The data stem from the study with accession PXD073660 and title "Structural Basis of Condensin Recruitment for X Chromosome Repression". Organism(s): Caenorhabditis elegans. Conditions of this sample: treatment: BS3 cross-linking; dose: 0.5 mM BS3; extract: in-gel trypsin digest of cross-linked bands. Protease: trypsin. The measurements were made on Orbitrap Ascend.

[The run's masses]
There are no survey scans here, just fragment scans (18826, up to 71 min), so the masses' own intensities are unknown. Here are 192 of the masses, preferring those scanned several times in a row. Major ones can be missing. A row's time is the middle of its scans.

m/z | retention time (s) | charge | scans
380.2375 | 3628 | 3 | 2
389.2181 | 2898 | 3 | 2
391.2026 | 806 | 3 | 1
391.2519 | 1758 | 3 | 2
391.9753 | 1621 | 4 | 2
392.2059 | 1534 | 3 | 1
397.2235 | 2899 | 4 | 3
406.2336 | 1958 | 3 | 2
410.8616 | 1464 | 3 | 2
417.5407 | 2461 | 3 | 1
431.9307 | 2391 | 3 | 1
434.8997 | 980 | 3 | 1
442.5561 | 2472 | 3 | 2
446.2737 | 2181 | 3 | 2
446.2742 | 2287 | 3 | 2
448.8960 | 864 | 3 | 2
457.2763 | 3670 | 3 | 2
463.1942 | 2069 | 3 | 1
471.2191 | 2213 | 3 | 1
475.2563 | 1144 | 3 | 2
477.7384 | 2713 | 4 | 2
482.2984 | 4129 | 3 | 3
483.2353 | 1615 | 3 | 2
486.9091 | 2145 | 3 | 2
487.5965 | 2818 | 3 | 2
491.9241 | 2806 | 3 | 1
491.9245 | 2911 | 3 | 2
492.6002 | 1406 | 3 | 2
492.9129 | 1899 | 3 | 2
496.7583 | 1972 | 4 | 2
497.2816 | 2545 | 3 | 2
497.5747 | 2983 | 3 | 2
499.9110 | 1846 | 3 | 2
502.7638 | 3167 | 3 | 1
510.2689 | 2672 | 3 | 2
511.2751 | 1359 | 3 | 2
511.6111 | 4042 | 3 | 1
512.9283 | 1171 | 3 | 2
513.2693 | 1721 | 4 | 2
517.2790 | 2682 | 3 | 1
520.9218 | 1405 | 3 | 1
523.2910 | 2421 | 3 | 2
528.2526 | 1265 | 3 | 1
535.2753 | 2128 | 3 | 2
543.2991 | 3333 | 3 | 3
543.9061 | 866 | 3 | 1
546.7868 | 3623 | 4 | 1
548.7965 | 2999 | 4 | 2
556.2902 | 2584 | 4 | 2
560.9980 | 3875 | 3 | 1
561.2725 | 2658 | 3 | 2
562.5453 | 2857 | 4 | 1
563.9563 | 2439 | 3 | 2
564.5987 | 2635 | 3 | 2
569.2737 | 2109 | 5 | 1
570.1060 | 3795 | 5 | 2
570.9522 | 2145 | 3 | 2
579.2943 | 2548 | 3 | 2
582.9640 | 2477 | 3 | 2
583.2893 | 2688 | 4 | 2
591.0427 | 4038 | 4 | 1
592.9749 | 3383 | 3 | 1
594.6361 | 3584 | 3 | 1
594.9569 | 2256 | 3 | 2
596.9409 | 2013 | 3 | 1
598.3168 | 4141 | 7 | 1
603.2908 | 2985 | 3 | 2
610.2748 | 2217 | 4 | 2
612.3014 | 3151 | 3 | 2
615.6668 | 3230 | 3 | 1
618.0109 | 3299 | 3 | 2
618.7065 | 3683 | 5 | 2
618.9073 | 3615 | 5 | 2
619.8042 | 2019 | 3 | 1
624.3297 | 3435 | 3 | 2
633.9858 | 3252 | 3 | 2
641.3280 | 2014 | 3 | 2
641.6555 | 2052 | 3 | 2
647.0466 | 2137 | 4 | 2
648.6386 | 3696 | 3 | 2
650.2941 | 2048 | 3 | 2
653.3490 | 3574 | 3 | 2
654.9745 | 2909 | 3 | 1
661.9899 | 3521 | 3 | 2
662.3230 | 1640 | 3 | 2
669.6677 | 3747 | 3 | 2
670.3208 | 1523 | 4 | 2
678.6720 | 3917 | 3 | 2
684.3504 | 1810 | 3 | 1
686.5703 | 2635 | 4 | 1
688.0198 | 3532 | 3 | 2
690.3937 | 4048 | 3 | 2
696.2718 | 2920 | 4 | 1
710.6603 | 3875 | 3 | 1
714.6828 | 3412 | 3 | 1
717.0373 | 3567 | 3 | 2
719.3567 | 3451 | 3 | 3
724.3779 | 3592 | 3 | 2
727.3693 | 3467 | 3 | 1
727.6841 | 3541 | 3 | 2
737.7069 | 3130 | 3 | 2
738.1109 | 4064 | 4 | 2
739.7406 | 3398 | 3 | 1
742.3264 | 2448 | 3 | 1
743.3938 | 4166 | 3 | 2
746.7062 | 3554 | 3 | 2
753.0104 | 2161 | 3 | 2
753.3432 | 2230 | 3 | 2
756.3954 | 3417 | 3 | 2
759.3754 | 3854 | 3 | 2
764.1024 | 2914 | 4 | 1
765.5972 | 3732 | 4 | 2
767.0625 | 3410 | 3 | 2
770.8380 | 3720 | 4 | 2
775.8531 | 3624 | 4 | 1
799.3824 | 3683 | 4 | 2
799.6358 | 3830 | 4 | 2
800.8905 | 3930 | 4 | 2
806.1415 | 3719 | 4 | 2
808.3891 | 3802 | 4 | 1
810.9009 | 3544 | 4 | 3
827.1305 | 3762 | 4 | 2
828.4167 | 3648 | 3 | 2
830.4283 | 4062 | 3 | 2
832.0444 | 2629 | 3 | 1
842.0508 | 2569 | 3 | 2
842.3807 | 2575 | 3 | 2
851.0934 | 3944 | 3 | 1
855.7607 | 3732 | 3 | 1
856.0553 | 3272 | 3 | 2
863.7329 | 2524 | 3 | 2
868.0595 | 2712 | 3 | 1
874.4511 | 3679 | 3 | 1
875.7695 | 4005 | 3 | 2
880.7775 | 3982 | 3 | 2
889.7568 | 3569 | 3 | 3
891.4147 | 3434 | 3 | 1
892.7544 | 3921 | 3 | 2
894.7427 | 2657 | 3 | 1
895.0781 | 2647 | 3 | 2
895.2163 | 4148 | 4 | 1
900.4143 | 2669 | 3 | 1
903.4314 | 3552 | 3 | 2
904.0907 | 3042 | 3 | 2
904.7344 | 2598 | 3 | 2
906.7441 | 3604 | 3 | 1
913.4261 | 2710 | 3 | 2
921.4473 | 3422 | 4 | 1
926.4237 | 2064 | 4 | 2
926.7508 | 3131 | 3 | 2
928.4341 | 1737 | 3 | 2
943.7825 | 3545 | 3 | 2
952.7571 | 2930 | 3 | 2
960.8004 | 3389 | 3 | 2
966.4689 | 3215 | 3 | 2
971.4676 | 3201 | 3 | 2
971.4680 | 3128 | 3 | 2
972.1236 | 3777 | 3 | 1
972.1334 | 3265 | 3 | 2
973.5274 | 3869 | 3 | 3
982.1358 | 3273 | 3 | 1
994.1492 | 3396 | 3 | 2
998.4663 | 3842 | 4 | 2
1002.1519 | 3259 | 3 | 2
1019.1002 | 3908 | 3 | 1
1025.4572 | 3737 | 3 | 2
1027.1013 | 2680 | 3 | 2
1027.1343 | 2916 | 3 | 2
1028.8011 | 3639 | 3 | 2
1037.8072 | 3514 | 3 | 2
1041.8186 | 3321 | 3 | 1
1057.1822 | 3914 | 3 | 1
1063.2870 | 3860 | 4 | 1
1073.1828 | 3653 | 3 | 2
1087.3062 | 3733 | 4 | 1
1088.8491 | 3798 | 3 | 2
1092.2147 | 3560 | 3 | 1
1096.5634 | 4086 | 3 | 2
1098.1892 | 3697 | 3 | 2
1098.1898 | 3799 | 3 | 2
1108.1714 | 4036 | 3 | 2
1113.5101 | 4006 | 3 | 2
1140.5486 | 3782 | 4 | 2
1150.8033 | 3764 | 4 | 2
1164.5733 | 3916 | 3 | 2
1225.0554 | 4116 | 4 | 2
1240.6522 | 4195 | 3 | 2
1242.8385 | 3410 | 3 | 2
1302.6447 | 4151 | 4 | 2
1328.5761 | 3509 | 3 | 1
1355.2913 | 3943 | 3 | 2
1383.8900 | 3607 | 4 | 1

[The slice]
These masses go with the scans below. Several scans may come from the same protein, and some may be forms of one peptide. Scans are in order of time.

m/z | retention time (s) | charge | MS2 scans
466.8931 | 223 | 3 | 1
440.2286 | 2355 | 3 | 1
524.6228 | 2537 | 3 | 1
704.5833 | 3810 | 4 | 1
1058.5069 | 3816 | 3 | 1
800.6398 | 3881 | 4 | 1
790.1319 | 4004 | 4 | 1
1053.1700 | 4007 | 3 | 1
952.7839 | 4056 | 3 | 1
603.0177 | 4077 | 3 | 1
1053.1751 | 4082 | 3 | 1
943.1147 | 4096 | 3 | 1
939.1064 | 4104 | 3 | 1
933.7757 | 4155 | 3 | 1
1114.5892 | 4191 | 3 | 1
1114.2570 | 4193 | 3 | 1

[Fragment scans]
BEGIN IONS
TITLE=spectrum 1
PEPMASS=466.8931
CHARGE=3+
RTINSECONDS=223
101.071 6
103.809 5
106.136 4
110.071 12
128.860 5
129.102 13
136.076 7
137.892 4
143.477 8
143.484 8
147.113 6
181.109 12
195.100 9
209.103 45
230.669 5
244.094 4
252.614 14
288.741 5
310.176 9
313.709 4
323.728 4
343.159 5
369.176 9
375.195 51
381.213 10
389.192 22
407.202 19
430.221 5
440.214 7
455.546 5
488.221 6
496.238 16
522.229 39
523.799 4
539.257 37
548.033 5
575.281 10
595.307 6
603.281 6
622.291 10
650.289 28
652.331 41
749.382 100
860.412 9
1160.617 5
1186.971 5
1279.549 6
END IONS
Candidates, best first:
- HAPTDQPGVDAYK, 0.99
From: Condensin complex subunit capg-1 (capg-1, G5EFJ4)
Fragment ions: y7 749.38, y7 2+ 375.20, b2 209.10, y6 652.33, b5 522.23, b6 650.29, b4-H2O 389.19, b4 407.20, y4 496.24, b5-H2O 2+ 252.61, y1-H2O 129.10, a2 181.11, imm(H) 110.07, y3 381.21, a6 622.29, y2 310.18, b4-H2O 2+ 195.10, y8-NH3 860.41, internal PGVD 369.18, imm(Y) 136.08, internal PGVDA 440.21, imm(Q) 101.07, internal PGVDAY 603.28, y1 147.11, y9-NH3 2+ 488.22, y5 595.31, y8-H2O 2+ 430.22, internal GVDA 343.16, internal DQ 244.09

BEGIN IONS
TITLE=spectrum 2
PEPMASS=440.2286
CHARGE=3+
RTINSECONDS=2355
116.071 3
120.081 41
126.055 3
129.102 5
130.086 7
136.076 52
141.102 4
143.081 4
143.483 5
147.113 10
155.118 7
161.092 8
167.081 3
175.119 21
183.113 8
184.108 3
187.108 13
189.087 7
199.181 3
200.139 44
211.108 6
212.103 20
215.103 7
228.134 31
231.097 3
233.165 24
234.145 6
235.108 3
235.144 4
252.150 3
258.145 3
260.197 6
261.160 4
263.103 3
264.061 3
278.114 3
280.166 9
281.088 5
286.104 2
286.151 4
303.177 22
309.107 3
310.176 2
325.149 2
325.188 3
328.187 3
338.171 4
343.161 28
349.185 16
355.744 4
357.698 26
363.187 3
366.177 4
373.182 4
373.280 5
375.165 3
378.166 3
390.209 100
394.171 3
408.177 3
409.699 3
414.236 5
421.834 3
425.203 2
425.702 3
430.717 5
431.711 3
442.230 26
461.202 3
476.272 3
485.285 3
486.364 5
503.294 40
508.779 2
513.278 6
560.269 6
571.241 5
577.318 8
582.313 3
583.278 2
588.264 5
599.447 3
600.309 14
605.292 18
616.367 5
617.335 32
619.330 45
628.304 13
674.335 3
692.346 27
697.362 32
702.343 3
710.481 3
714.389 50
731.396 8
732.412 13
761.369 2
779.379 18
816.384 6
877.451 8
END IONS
Candidates, best first:
- NLDVYPNISQR, 0.99
From: Condensin complex subunit capg-1 (capg-1, G5EFJ4)
Fragment ions: y3 390.21, imm(Y) 136.08, y6 714.39, a2 200.14, y4 503.29, y5 617.34, y6-NH3 697.36, b2 228.13, b3 343.16, y6 2+ 357.70, b4 442.23, y2 303.18, y1 175.12, internal PN 212.10, b5 605.29, y6-NH3 2+ 349.19, y5-NH3 600.31, internal DV-CO 187.11, y7 877.45, internal DV 215.10, b2-NH3 211.11, b7 816.38, a4 414.24, b5-NH3 588.26, y7-NH3 2+ 430.72, y3-NH3 373.18, y2-NH3 286.15, b6 702.34, y4 2+ 252.15, internal YPN 375.17, internal PNI 325.19, internal LDV 328.19, internal PN-CO 184.11, internal DVY 378.17, y4-H2O 485.29, b4-NH3 425.20, b3-H2O 325.15

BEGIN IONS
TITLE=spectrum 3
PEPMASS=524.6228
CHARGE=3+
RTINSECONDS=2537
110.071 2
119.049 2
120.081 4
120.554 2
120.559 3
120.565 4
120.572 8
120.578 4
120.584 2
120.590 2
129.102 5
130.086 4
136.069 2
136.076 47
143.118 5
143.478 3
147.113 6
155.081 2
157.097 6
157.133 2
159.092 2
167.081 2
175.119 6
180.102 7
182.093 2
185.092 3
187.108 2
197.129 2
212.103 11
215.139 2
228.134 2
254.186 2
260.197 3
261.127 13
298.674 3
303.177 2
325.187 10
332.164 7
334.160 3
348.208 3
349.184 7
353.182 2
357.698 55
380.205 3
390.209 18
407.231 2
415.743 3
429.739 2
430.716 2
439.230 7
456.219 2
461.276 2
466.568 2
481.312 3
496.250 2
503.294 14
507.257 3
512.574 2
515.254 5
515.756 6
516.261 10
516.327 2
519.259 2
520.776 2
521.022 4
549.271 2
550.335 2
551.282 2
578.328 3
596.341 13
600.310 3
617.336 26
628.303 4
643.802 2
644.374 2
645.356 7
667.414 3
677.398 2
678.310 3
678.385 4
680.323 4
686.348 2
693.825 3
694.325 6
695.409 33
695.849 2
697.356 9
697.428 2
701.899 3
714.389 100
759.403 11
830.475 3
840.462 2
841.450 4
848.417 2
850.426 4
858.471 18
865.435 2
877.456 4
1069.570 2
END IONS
Relative to scan 2, the neutral mass is about 253.18 Da heavier. Recurring here: scan 2's y1, y2, y3, y4, y5, y6, y6 2+ and y7. Moved by the same mass: scan 2's b2 to 481.31 (b4 here), b3 to 596.34 (b5 here), b4 to 695.41 (b6 here), b5 to 858.47 (b7 here), b7 to 1069.57 (b9 here).
Candidates, best first:
- (+26.02)-VKNLDVYPNISQR, 0.75
From: Condensin complex subunit capg-1 (capg-1, G5EFJ4), if the peptide is right
Fragment ions: y6 714.39, y6 2+ 357.70, imm(Y) 136.08, b6 695.41, y5 617.34, y3 390.21, b7 858.47, y4 503.29, b5 596.34, internal PN 212.10, internal PNI 325.19, y6-NH3 697.36, y6-NH3 2+ 349.18, y7 2+ 439.23, y1 175.12, y7 877.46, b7-NH3 841.45, b6-NH3 678.39, b5 2+ 298.67, y5-NH3 600.31, b6 2+ 348.21, a7 830.48, b5-H2O 578.33, b4 481.31, a6 667.41, y7-NH3 2+ 430.72, b9 1069.57, b2 254.19, b7 2+ 429.74, y2 303.18, internal NL 228.13, b7-H2O 840.46, b6-H2O 677.40

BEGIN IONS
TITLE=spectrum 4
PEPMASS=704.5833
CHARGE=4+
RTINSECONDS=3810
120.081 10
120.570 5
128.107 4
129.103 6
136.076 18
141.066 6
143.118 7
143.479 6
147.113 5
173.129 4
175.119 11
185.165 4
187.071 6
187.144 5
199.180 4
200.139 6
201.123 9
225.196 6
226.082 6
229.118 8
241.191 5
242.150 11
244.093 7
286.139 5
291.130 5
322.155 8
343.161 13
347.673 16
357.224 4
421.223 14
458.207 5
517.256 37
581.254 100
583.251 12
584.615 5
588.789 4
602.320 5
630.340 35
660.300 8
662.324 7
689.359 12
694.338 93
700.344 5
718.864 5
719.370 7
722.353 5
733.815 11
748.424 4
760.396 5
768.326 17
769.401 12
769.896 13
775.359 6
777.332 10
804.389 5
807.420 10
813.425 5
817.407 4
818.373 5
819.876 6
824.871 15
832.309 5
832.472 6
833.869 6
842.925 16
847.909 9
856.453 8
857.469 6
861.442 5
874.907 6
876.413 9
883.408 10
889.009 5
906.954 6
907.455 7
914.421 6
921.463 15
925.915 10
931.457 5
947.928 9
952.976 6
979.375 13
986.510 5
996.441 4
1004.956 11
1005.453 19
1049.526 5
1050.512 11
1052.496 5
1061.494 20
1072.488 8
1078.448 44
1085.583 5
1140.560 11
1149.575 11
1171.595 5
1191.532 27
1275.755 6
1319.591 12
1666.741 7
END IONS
Candidates, best first:
- ADYEDHTFVLQM(+15.99)SIVENIIC(+57.02)VM(+15.99)R, 0.99
From: Condensin complex subunit capg-1 (capg-1, G5EFJ4)
Fragment ions: y4 581.25, y5 694.34, b9 1078.45, y4-CH4SO 517.26, y5-CH4SO 630.34, b10 1191.53, b18 2+ 1061.49, b17 2+ isotope 1005.45, imm(Y) 136.08, b13-H2O 2+ 768.33, y5 2+ 347.67, y7 921.46, b14-H2O 2+ 824.87, y3 421.22, internal VEN 343.16, b8 979.38, b11 1319.59, y8 1050.51, b12 2+ 733.82, y1 175.12, b17 2+ 1004.96, internal LQ 242.15, y9 1149.58, imm(F) 120.08, y6 807.42, b15 2+ 883.41, b13 2+ 777.33, b16 2+ 947.93, internal SI 201.12, internal VE 229.12, y2 322.16, b11 2+ 660.30, internal EN 244.09, b14 1666.74, b2 187.07, y7-CH4SO 857.47, b14 2+ 833.87, internal EN-H2O 226.08, y8-CH4SO 986.51, y4 2+ 291.13, b18-H2O 2+ 1052.50, y13-NH3 2+ 804.39, b7 832.31, y9-CH4SO 1085.58, internal SI-CO 173.13, y3-CH4SO 357.22, b17-NH3 2+ 996.44

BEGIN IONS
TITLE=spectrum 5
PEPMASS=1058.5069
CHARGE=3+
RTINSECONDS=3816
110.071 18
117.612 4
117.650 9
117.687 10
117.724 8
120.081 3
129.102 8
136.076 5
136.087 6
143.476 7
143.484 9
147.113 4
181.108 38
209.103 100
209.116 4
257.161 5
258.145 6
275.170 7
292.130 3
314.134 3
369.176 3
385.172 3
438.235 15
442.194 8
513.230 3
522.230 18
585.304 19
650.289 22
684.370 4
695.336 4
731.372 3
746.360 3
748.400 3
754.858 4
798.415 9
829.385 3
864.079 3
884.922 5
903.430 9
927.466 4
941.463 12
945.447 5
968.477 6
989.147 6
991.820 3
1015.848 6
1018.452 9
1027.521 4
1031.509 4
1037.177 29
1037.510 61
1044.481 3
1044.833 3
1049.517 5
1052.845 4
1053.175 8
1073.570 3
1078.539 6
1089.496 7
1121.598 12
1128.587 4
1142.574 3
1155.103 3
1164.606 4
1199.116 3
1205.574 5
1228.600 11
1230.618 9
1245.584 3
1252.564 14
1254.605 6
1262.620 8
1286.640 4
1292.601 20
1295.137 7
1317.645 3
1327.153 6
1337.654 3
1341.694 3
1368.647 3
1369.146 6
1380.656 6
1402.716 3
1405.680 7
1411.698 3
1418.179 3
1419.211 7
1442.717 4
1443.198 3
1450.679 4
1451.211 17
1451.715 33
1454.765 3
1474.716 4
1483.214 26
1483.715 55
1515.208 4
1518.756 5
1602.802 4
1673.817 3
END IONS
Relative to scan 1, the neutral mass is about 1774.84 Da heavier. Recurring here: scan 1's b2, b5, b6 and y1. Shifted by that mass, divided by the ion's charge: scan 1's y7 2+ to 1262.62 (y21 2+ here).
Candidates, best first:
- HAPTDQPGVDAYKQM(+15.99)LISMLM(+31.99)NVFYQK, 0.55
- HAPTDQPGVDAYKQM(+15.99)LISM(+31.99)LMNVFYQK, 0.35
The doubt is over which residue is modified.
From: Condensin complex subunit capg-1 (capg-1, G5EFJ4)
Fragment ions for the leading candidate: b2 209.10, prec-CH4SO 3+ isotope 1037.51, y25 2+ isotope 1483.72, a2 181.11, y25-CH4SO 2+ isotope 1451.72, prec-CH4SO 3+ 1037.18, y25 2+ 1483.21, b6 650.29, y10 1292.60, y4 585.30, b5 522.23, imm(H) 110.07, y25-CH4SO 2+ 1451.21, y3 438.24, b12 1252.56, b17 2+ 941.46, b9 903.43, y21-CH4SO 2+ 1230.62, y6 798.42, b10 1018.45, y1-H2O 129.10, internal PTDQ 442.19, y21 2+ 1262.62, b11 1089.50, y11 1405.68, y2 275.17, b24 2+ isotope 1369.15, y25 3+ 989.15, y2-NH3 258.15, b13 1380.66, y17 2+ 1078.54, y2-H2O 257.16, y9 1205.57, b16 2+ 884.92, imm(Y) 136.08, y1 147.11, b14 2+ 754.86, y5 684.37, internal APTD 385.17, internal PGVD 369.18, y22-H2O 2+ 1317.65, b24 2+ 1368.65, imm(F) 120.08, internal PTD 314.13, internal YQ 292.13, b22 2+ 1245.58

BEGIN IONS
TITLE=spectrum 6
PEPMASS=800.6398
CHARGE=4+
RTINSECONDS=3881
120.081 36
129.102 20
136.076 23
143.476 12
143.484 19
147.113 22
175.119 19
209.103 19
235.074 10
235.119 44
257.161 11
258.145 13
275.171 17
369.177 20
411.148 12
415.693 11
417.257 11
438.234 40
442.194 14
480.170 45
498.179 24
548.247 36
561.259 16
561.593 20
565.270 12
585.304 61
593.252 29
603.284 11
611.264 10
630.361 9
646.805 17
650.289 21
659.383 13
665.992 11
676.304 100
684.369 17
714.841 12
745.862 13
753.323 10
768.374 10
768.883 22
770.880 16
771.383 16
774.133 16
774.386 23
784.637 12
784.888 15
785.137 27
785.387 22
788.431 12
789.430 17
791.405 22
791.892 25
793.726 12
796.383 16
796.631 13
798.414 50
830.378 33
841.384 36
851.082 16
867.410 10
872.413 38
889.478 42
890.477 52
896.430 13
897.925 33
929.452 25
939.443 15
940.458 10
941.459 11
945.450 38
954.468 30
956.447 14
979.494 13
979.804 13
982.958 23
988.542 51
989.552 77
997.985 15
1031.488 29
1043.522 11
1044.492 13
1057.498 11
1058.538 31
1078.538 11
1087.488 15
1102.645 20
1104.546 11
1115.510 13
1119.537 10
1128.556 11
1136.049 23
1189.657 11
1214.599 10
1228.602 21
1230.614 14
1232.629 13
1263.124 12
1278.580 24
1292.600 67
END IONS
Candidates, best first:
- HAPTDQPGVDAYK(+58.01)QMLISMLM(+15.99)NVFYQK, 0.20
- HAPTDQPGVDAYK(+58.01)QMLISM(+15.99)LMNVFYQK, 0.10
The doubt is over which residue is modified.
From: Condensin complex subunit capg-1 (capg-1, G5EFJ4), if the peptide is right
Fragment ions for the leading candidate: y4 585.30, y6 798.41, y3 438.23, b23 3+ 872.41, y7 945.45, imm(F) 120.08, y8 1058.54, prec-CH4SO 4+ 2nd isotope 785.14, imm(Y) 136.08, y1 147.11, prec-CH4SO 4+ 3rd isotope 785.39, b6 650.29, internal PGVD 369.18, y1-H2O 129.10, b2 209.10, y5 684.37, y2 275.17, prec-NH3 4+ 796.38, prec-CH4SO 4+ isotope 784.89, internal PTDQ 442.19, prec-NH3 4+ isotope 796.63, y2-NH3 258.15, prec-CH4SO 4+ 784.64, y2-H2O 257.16, b20-NH3 2+ 1119.54

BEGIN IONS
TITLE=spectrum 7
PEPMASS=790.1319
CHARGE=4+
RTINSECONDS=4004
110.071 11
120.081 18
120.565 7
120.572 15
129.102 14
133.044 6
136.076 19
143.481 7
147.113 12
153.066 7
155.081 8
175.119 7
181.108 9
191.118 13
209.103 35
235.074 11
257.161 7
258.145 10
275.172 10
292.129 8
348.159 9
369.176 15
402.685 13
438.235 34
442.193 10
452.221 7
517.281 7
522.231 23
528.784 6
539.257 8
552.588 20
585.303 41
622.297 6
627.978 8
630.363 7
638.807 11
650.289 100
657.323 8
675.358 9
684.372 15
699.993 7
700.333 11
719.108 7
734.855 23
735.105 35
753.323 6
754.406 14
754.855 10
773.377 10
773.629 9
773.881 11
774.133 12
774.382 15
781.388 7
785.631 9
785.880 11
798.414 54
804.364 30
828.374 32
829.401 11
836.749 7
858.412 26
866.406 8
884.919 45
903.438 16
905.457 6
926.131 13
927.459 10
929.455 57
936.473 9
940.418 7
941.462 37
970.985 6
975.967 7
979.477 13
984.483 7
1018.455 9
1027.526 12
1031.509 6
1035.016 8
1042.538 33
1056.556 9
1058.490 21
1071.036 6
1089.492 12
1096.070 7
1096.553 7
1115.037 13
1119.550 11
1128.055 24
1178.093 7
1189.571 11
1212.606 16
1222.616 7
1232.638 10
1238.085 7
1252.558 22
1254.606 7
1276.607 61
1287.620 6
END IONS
Relative to scan 1, the neutral mass is about 1758.84 Da heavier. The peaks in common include scan 1's b2, b5, b6 and y1.
Candidates, best first:
- HAPTDQPGVDAYKQM(+15.99)LISM(+15.99)LMNVFYQK, 0.99
From: Condensin complex subunit capg-1 (capg-1, G5EFJ4)
Fragment ions: b6 650.29, y10 1276.61, y7 929.46, y6 798.41, b16 2+ 884.92, y4 585.30, b17 2+ 941.46, b2 209.10, y3 438.24, y8 1042.54, b15 2+ 828.37, b8 804.36, b23 3+ 858.41, y18 2+ 1128.06, b5 522.23, b12 1252.56, b19 2+ 1058.49, b15 3+ 552.59, imm(Y) 136.08, imm(F) 120.08, y10-CH4SO 1212.61, b9 903.44, prec-CH4SO 4+ isotope 774.38, internal PGVD 369.18, y5 684.37, y1-H2O 129.10, b8 2+ 402.69, b20 2+ 1115.04, b11 1089.49, y1 147.11, prec-CH4SO 4+ 774.13, y9 1189.57, y10 2+ 638.81, prec-NH3 4+ 785.88, internal SM(+15.99) 235.07, imm(H) 110.07, b14 2+ 754.86, y2 275.17, y2-NH3 258.15, internal PTDQ 442.19, prec-H2O 4+ 785.63, b10 1018.46, internal ISM(+15.99) 348.16, a2 181.11, b17 3+ 627.98, y16 2+ 1035.02, internal YQ 292.13, internal PG 155.08, y21 3+ 836.75, b18-H2O 2+ 975.97, y6-NH3 781.39, internal KQM(+15.99)L 517.28, b9 2+ 452.22, y2-H2O 257.16, a6 622.30

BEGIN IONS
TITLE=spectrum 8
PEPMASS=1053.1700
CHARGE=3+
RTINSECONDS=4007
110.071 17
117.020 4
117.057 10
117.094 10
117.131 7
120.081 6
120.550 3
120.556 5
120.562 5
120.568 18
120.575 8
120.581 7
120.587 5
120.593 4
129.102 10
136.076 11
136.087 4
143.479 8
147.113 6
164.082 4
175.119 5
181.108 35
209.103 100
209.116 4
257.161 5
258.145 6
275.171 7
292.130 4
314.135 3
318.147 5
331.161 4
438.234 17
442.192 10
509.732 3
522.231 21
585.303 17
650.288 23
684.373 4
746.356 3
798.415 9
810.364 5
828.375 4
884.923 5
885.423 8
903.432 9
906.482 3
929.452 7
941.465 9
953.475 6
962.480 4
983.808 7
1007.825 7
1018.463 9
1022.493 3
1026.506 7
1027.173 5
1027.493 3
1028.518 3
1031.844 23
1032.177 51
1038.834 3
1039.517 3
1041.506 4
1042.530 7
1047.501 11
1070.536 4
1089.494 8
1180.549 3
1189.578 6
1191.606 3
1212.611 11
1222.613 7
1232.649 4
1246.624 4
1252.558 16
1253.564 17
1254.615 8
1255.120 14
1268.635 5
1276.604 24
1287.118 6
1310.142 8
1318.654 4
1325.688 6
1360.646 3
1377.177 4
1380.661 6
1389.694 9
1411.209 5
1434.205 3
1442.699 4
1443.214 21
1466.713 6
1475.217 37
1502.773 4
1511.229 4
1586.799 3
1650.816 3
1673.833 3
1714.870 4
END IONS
Same neutral mass as scan 7, in a different charge state and at about the same time. The peaks in common include scan 7's y3, y4, y5, y6, y7, y8, y9 and y10.
Candidates, best first:
- HAPTDQPGVDAYKQM(+15.99)LISM(+15.99)LMNVFYQK, 0.90
From: Condensin complex subunit capg-1 (capg-1, G5EFJ4)
Fragment ions: b2 209.10, prec-CH4SO 3+ isotope 1032.18, y25 2+ 1475.22, a2 181.11, y10 1276.60, prec-CH4SO 3+ 1031.84, b6 650.29, b5 522.23, y25-CH4SO 2+ 1443.21, imm(H) 110.07, y3 438.23, b12 isotope 1253.56, y4 585.30, b12 1252.56, y21 2+ isotope 1255.12, prec-NH3 3+ 1047.50, y10-CH4SO 1212.61, imm(Y) 136.08, internal PTDQ 442.19, y1-H2O 129.10, y11 1389.69, b9 903.43, y6 798.42, b10 1018.46, b17 2+ 941.47, b11 1089.49, y21 2+ 1254.62, b9-H2O 885.42, y22-NH3 2+ 1310.14, y25 3+ 983.81, y7 929.45, y2 275.17, y21-CH4SO 2+ 1222.61, y16-NH3 2+ 1026.51, y8 1042.53, imm(F) 120.08, y2-NH3 258.15, y9 1189.58, y11-CH4SO 1325.69, b13 1380.66, b23 2+ 1287.12, y15 2+ 953.48, y25-NH3 2+ 1466.71, y1 147.11, b16 2+ 884.92, y2-H2O 257.16, y12 1502.77, y22 2+ 1318.65, y5 684.37, y17 2+ 1070.54, internal YQ 292.13, b15 2+ 828.38, b14-NH3 2+ 746.36, internal PTD 314.14, b10 2+ 509.73, b24 2+ 1360.65, b21 2+ 1180.55

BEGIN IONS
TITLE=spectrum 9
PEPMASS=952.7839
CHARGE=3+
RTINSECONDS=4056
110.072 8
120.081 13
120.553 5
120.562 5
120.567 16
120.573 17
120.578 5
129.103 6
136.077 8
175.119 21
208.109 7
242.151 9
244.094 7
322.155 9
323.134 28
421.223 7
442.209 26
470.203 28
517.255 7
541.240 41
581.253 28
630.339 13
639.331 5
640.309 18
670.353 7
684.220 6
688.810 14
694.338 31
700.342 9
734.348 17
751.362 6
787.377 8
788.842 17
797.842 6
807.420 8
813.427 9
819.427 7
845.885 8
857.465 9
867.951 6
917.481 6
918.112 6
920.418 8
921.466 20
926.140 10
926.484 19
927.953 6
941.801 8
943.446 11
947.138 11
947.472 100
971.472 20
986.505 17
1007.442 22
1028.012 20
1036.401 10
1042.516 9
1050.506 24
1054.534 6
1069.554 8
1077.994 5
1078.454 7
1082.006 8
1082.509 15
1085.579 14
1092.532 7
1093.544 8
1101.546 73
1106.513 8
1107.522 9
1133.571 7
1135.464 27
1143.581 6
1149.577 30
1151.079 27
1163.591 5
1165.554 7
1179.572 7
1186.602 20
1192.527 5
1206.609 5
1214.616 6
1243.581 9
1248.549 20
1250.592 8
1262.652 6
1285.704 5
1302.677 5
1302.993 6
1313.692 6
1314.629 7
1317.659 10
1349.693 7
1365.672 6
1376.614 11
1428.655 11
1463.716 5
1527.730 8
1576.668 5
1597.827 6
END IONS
Candidates, best first:
- AD(+57.02)YEDHTFVLQMSIVENIIC(+57.02)VM(+15.99)R, 0.35
- (+57.02)-ADYEDHTFVLQMSIVENIIC(+57.02)VM(+15.99)R, 0.20
- ADYEDH(+57.02)TFVLQMSIVENIIC(+57.02)VM(+15.99)R, 0.10
The doubt is over which residue is modified.
From: Condensin complex subunit capg-1 (capg-1, G5EFJ4), if the peptide is right
Fragment ions for the leading candidate: y5 694.34, y9 1149.58, y4 581.25, b9 1135.46, y8 1050.51, y1 175.12, y7 921.47, b10 1248.55, b13-H2O 2+ 788.84, y8-CH4SO 986.51, b18 2+ isotope 1082.51, b11 2+ 688.81, y9-CH4SO 1085.58, imm(F) 120.08, y5-CH4SO 630.34, b11 1376.61, b8 1036.40, y7-CH4SO 857.47, y2 322.16, b18 2+ 1082.01, y6 807.42, imm(Y) 136.08, imm(H) 110.07, y4-CH4SO 517.26, b2 244.09, y3 421.22, y11 1349.69, b13 2+ 797.84, y10 1262.65, b13-H2O 1576.67, y12-NH3 1463.72

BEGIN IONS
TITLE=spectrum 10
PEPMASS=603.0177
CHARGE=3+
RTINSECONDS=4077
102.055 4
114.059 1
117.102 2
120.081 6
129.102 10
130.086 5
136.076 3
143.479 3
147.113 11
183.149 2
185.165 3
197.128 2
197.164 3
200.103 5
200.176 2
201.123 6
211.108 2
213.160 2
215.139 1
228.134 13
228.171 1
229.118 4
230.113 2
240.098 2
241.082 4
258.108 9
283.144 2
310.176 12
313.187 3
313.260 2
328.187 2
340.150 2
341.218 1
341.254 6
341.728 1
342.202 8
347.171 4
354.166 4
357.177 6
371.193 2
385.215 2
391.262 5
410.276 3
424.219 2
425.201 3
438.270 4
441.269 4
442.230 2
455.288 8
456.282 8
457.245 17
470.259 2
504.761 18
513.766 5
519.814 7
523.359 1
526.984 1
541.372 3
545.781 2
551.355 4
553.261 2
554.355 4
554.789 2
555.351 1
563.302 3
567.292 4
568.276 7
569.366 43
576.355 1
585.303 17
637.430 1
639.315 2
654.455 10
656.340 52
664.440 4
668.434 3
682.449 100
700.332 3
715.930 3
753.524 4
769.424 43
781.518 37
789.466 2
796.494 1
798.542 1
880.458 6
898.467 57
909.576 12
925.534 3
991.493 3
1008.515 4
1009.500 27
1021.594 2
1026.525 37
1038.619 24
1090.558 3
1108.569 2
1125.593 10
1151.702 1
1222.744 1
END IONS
Candidates, best first:
- KVIDLIVQELAQFYK, 0.99
From: Condensin complex subunit capg-1 (capg-1, G5EFJ4)
Fragment ions: b6 682.45, y7 898.47, y5 656.34, b5 569.37, y6 769.42, y8 1026.53, b7 781.52, y8-NH3 1009.50, b9 1038.62, y8-H2O 2+ 504.76, y4 585.30, y3 457.25, internal VQ 228.13, b8 909.58, y2 310.18, y1 147.11, a6 654.46, y1-H2O 129.10, y9 1125.59, internal QE 258.11, b4 456.28, b8 2+ 455.29, internal IDL 342.20, b9 2+ 519.81, y4-NH3 568.28, internal ID-CO 201.12, imm(F) 120.08, b3 341.25, internal VQE 357.18, y7-H2O 880.46, y1-NH3 130.09, b7 2+ 391.26, internal AQ 200.10, y8 2+ 513.77, internal VIDL 441.27, b6-H2O 664.44, b5-H2O 551.36, a7 753.52, y8-H2O 1008.52, imm(E) 102.06, internal ID 229.12, y4-H2O 567.29, internal AQF 347.17, b4-H2O 438.27, a5 541.37, imm(Y) 136.08, y9 2+ 563.30, internal LAQ 313.19, internal VI-CO 185.17, y6 2+ 385.22, y5-NH3 639.32, a2 200.18, b9-NH3 1021.59, internal QELA 442.23, internal QE-H2O 240.10, a3 313.26, y9-NH3 2+ 554.79, y9-NH3 1108.57, internal QE-CO 230.11, internal VI 213.16, internal IVQE 470.26, internal QEL 371.19, internal VID 328.19, b10 2+ 576.36, b6 2+ 341.73, b10 1151.70, b11 1222.74, internal IVQ 341.22, b2 228.17

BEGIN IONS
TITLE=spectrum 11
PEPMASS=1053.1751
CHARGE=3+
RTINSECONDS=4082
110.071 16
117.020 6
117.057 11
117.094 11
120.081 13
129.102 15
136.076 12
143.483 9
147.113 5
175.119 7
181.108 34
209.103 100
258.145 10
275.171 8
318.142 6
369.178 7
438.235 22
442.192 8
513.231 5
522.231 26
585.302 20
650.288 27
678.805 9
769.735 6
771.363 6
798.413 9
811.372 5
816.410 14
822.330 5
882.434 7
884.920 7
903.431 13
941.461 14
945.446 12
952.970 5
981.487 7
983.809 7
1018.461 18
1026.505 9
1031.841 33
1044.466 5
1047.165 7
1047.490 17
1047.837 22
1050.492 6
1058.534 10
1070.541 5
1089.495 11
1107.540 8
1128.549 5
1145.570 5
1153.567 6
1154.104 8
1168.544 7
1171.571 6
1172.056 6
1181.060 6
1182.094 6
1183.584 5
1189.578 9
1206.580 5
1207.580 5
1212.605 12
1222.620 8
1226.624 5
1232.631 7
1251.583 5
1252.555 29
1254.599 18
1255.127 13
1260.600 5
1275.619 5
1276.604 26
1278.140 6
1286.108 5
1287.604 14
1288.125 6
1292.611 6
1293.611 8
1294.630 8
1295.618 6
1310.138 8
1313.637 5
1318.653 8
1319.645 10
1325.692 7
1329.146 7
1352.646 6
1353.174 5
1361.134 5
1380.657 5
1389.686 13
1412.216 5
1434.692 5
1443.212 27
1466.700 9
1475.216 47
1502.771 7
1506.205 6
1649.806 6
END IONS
Same neutral mass as scan 7, in a different charge state. A modification may sit on another residue here, which would move the fragments between the two sites. The peaks in common include that scan's b17 2+, y1, y2, y3, y4, y6, y9 and y10.
Candidates, best first:
- HAPTDQPGVDAYKQM(+15.99)LISMLM(+15.99)NVFYQK, 0.99
From: Condensin complex subunit capg-1 (capg-1, G5EFJ4)
Fragment ions: b2 209.10, y25 2+ 1475.22, a2 181.11, prec-CH4SO 3+ 1031.84, b12 1252.56, y25-CH4SO 2+ 1443.21, b6 650.29, y10 1276.60, b5 522.23, y3 438.24, y4 585.30, b10 1018.46, prec-NH3 3+ 1047.49, imm(H) 110.07, y1-H2O 129.10, y13-H2O 2+ 816.41, b17 2+ 941.46, b9 903.43, imm(F) 120.08, y11 1389.69, y7 945.45, y10-CH4SO 1212.61, imm(Y) 136.08, b11 1089.50, y2-NH3 258.15, y8 1058.53, y9 1189.58, y25-NH3 2+ 1466.70, y6 798.41, y16-NH3 2+ 1026.51, y2 275.17, internal PTDQ 442.19, y22-NH3 2+ 1310.14, y22 2+ 1318.65, y12 1502.77, y25 3+ 983.81, internal PGVD 369.18, b16 2+ 884.92, prec-H2O 3+ 1047.17, y11-CH4SO 1325.69, b19 2+ 1050.49, b21-NH3 2+ 1172.06, y13 1649.81, b26 2+ 1506.21, b13 1380.66, y1 147.11, y17 2+ 1070.54

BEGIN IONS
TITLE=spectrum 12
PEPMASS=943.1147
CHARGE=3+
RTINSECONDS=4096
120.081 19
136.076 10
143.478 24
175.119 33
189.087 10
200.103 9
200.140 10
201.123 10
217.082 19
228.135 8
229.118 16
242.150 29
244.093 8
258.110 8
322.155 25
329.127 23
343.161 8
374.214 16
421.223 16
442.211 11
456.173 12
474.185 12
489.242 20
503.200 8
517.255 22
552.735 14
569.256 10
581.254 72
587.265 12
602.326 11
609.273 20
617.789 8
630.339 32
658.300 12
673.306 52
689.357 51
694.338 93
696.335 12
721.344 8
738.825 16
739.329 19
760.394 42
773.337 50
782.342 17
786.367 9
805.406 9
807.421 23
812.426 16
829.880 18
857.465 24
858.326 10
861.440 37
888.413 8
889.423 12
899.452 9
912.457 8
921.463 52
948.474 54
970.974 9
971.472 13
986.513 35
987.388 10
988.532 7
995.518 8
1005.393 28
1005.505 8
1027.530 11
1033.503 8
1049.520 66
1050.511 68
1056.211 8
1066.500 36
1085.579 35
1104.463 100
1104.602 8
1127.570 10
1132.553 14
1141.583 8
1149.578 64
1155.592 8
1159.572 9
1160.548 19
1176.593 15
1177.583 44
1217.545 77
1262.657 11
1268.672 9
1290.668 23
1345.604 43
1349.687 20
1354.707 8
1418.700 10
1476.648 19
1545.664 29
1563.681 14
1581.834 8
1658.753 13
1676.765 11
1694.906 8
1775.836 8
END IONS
Compared with scan 4, the neutral mass is about 12.02 Da heavier. Recurring here: scan 4's y2, y3, y4, y5, y6, y7, y8 and y9. Moved by the same mass, divided by the ion's charge: scan 4's b15 2+ to 889.42.
Candidates, best first:
- (+28.03)-ADYEDHTFVLQMSIVENIIC(+57.02)VM(+15.99)R, 0.90
From: Condensin complex subunit capg-1 (capg-1, G5EFJ4)
Fragment ions: y5 694.34, y4 581.25, y8 1050.51, y9 1149.58, y7 921.46, y14 2+ 861.44, y9-CH4SO 1085.58, y8-CH4SO 986.51, y1 175.12, y5-CH4SO 630.34, y2 322.16, y7-CH4SO 857.47, y6 807.42, y4-CH4SO 517.26, y11 1349.69, imm(F) 120.08, y3 421.22, y9-NH3 1132.55, b15 2+ 889.42, y10 1262.66, imm(Y) 136.08, internal VEN 343.16

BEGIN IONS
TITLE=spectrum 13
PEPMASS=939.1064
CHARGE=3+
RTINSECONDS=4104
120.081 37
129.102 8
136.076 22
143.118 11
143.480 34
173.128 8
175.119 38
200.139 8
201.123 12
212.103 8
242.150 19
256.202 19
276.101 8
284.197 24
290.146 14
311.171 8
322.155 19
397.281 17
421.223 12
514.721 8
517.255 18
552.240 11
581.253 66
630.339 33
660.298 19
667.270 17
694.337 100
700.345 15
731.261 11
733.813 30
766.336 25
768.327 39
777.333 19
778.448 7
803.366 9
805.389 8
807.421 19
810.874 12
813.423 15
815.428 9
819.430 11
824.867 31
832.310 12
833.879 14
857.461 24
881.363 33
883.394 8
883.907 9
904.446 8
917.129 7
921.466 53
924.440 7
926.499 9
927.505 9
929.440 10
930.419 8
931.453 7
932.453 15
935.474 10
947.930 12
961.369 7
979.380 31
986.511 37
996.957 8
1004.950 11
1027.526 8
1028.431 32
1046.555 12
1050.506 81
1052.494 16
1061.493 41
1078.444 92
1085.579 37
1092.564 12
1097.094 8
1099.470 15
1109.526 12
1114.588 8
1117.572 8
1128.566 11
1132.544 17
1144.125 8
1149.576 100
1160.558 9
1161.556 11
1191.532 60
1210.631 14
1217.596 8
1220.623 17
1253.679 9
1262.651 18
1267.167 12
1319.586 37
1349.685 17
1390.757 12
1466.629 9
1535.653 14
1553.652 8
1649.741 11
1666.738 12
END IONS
Same neutral mass as scan 4, at another charge, but 5 min later. Shared peaks include that scan's y2, y3, y4, y5, y6, y7, y8 and y9.
Candidates, best first:
- ADYEDHTFVLQM(+15.99)SIVENIIC(+57.02)VM(+15.99)R, 0.99
From: Condensin complex subunit capg-1 (capg-1, G5EFJ4)
Fragment ions: y5 694.34, y9 1149.58, b9 1078.44, y8 1050.51, y4 581.25, b10 1191.53, y7 921.47, b18 2+ 1061.49, b13-H2O 2+ 768.33, y1 175.12, b11 1319.59, imm(F) 120.08, y8-CH4SO 986.51, y9-CH4SO 1085.58, y5-CH4SO 630.34, b14-H2O 2+ 824.87, b8 979.38, b12 2+ 733.81, y7-CH4SO 857.46, imm(Y) 136.08, b13 2+ 777.33, y2 322.16, internal LQ 242.15, y6 807.42, b11 2+ 660.30, y10 1262.65, y4-CH4SO 517.26, y11 1349.69, y9-NH3 1132.54, b18-H2O 2+ 1052.49, b13-H2O 1535.65, b14 2+ 833.88, b14 1666.74, y3 421.22, b7 832.31, b19-NH3 2+ 1109.53, internal SI 201.12, b16 2+ 947.93, b17 2+ 1004.95, b6 731.26, y19-NH3 2+ 1160.56, b12 1466.63, y7-NH3 904.45, b13 1553.65, internal QM(+15.99) 276.10, internal SI-CO 173.13, b8-H2O 961.37

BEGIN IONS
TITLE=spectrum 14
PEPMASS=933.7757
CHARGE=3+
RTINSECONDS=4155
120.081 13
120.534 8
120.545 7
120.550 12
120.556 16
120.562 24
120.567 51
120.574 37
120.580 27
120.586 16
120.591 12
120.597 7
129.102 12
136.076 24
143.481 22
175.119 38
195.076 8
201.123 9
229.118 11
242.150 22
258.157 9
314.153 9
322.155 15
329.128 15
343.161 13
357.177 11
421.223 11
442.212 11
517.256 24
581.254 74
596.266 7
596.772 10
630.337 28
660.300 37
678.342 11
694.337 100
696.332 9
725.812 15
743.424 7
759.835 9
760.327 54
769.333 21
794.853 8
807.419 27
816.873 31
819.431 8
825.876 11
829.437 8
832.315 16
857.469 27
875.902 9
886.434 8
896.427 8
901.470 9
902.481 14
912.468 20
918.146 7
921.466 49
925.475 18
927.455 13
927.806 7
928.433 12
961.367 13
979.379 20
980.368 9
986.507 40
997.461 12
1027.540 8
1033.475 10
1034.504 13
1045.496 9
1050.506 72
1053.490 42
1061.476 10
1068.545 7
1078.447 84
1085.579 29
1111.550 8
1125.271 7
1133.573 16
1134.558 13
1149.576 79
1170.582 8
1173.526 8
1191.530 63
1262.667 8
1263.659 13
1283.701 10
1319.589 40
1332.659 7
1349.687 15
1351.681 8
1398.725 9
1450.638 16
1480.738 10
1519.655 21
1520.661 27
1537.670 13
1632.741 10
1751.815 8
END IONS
Against scan 13, the neutral mass is about 15.99 Da lighter. Recurring here: that scan's y4, y5, y6, y7, y8, y9, y10 and y11. Shifted by that mass, divided by the ion's charge: that scan's b12 to 1450.64, b12 2+ to 725.81, b13 to 1537.67, b13 2+ to 769.33, b14 2+ to 825.88.
Candidates, best first:
- ADYEDHTFVLQMSIVENIIC(+57.02)VM(+15.99)R, 0.99
From: Condensin complex subunit capg-1 (capg-1, G5EFJ4)
Fragment ions: y5 694.34, b9 1078.45, y9 1149.58, y4 581.25, y8 1050.51, b10 1191.53, b13-H2O 2+ 760.33, y7 921.47, b18 2+ 1053.49, b11 1319.59, y8-CH4SO 986.51, y1 175.12, b11 2+ 660.30, b14-H2O 2+ 816.87, y9-CH4SO 1085.58, y5-CH4SO 630.34, y6 807.42, y7-CH4SO 857.47, b13-H2O isotope 1520.66, y4-CH4SO 517.26, imm(Y) 136.08, internal LQ 242.15, b13-H2O 1519.66, b13 2+ 769.33, b8 979.38, b7 832.32, b12 1450.64, b12 2+ 725.81, y11 1349.69, y2 322.16, b13 1537.67, internal VEN 343.16, b8-H2O 961.37, imm(F) 120.08, internal VE 229.12, b14 2+ 825.88, internal ENI 357.18, y3 421.22, b14-H2O 1632.74, y12 1480.74, b10 2+ isotope 596.77, y8-NH3 1033.48, y2-CH4SO 258.16, internal SI 201.12, y10 1262.67, b10-H2O 1173.53, y6-CH4SO 743.42, b10 2+ 596.27, y11-NH3 1332.66

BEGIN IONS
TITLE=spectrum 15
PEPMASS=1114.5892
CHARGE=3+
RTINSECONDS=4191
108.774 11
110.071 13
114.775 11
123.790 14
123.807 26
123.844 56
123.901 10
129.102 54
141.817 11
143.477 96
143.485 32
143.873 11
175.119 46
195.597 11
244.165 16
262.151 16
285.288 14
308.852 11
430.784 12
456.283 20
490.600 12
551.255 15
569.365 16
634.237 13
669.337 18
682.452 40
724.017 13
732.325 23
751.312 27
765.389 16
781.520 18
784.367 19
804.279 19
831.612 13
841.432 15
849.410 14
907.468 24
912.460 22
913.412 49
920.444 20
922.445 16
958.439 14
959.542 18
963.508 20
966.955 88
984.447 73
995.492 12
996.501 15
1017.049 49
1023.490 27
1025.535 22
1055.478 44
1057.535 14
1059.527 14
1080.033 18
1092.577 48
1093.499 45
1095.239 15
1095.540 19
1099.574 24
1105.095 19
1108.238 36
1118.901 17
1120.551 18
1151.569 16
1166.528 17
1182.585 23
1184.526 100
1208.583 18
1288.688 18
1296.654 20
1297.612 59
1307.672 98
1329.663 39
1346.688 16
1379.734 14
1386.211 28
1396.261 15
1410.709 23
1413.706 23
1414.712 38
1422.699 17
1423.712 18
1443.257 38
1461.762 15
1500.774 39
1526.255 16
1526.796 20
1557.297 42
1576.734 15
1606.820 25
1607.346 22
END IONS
Candidates, best first:
- KVIDLIVQELAQFYKEDPNALFTLFNDR at M+2, 0.98
From: Condensin complex subunit capg-1 (capg-1, G5EFJ4)
Fragment ions: y11 1307.67, b17 2+ 1017.05, y1 175.12, b6 682.45, y22 2+ 1329.66, prec-NH3 3+ 1108.24, y23 2+ 1386.21, y8 1025.54, y7 912.46, b4 456.28, y12 isotope 1423.71, b16 2+ 959.54, b7 781.52, y12 1422.70, b5 569.37, y6 765.39, y19 2+ 1151.57, y4 551.26, y17 2+ 1059.53, y16 2+ 995.49

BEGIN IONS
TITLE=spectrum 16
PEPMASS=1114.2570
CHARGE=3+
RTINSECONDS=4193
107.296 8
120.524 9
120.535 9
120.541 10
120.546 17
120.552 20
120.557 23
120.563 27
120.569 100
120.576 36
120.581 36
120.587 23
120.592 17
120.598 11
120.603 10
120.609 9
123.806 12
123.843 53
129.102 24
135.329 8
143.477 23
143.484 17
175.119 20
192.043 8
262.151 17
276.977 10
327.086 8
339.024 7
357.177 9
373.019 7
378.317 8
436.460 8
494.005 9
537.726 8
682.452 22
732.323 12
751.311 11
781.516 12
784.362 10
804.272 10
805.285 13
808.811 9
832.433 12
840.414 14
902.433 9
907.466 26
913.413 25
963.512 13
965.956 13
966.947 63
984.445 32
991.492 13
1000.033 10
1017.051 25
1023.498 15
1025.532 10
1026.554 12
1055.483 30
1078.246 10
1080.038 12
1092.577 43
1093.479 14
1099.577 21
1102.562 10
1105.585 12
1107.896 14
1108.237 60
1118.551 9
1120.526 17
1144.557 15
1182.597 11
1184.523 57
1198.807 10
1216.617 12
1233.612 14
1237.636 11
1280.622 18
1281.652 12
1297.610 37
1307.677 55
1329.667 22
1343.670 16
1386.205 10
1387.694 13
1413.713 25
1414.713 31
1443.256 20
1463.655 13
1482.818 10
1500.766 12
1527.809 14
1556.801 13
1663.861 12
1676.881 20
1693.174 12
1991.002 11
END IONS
Candidates, best first:
- KVIDLIVQELAQFYKEDPNALFTLFNDR at M+1, 0.65
From: Condensin complex subunit capg-1 (capg-1, G5EFJ4), if the peptide is right
Fragment ions: prec-NH3 3+ 1108.24, y11 1307.68, b17 2+ 1017.05, b6 682.45, y22 2+ 1329.67, y1 175.12, y14 2+ 840.41, y26 2+ 1556.80, b7 781.52, y23 2+ 1386.21, y8 1025.53

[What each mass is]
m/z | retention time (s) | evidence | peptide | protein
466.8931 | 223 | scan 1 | HAPTDQPGVDAYK | capg-1
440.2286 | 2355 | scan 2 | NLDVYPNISQR | capg-1
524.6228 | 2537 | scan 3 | (+26.02)-VKNLDVYPNISQR (uncertain) | capg-1, if the peptide is right
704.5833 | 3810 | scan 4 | ADYEDHTFVLQM(+15.99)SIVENIIC(+57.02)VM(+15.99)R | capg-1
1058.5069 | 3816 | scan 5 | HAPTDQPGVDAYKQM(+15.99)LISMLM(+31.99)NVFYQK (site uncertain) | capg-1
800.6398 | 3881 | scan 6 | HAPTDQPGVDAYK(+58.01)QMLISMLM(+15.99)NVFYQK (only a guess) | capg-1, if the peptide is right
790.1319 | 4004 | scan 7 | HAPTDQPGVDAYKQM(+15.99)LISM(+15.99)LMNVFYQK | capg-1
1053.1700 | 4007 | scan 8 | HAPTDQPGVDAYKQM(+15.99)LISM(+15.99)LMNVFYQK | capg-1
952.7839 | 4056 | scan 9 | AD(+57.02)YEDHTFVLQMSIVENIIC(+57.02)VM(+15.99)R (only a guess) | capg-1, if the peptide is right
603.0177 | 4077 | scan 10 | KVIDLIVQELAQFYK | capg-1
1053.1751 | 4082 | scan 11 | HAPTDQPGVDAYKQM(+15.99)LISMLM(+15.99)NVFYQK | capg-1
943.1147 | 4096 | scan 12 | (+28.03)-ADYEDHTFVLQMSIVENIIC(+57.02)VM(+15.99)R | capg-1
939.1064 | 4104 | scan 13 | ADYEDHTFVLQM(+15.99)SIVENIIC(+57.02)VM(+15.99)R | capg-1
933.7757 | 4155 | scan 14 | ADYEDHTFVLQMSIVENIIC(+57.02)VM(+15.99)R | capg-1
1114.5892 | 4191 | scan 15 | KVIDLIVQELAQFYKEDPNALFTLFNDR at M+2 | capg-1
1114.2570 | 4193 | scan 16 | KVIDLIVQELAQFYKEDPNALFTLFNDR at M+1 (uncertain) | capg-1, if the peptide is right

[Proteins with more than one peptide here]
- Scans 1, 2, 4, 5, 7, 8, 10, 11, 12, 13, 14 and 15: 6 peptides of Condensin complex subunit capg-1 (capg-1, G5EFJ4). These scans cover residues 550-638 of its 1153 residues. Scans 3, 6, 9 and 16 may belong here too.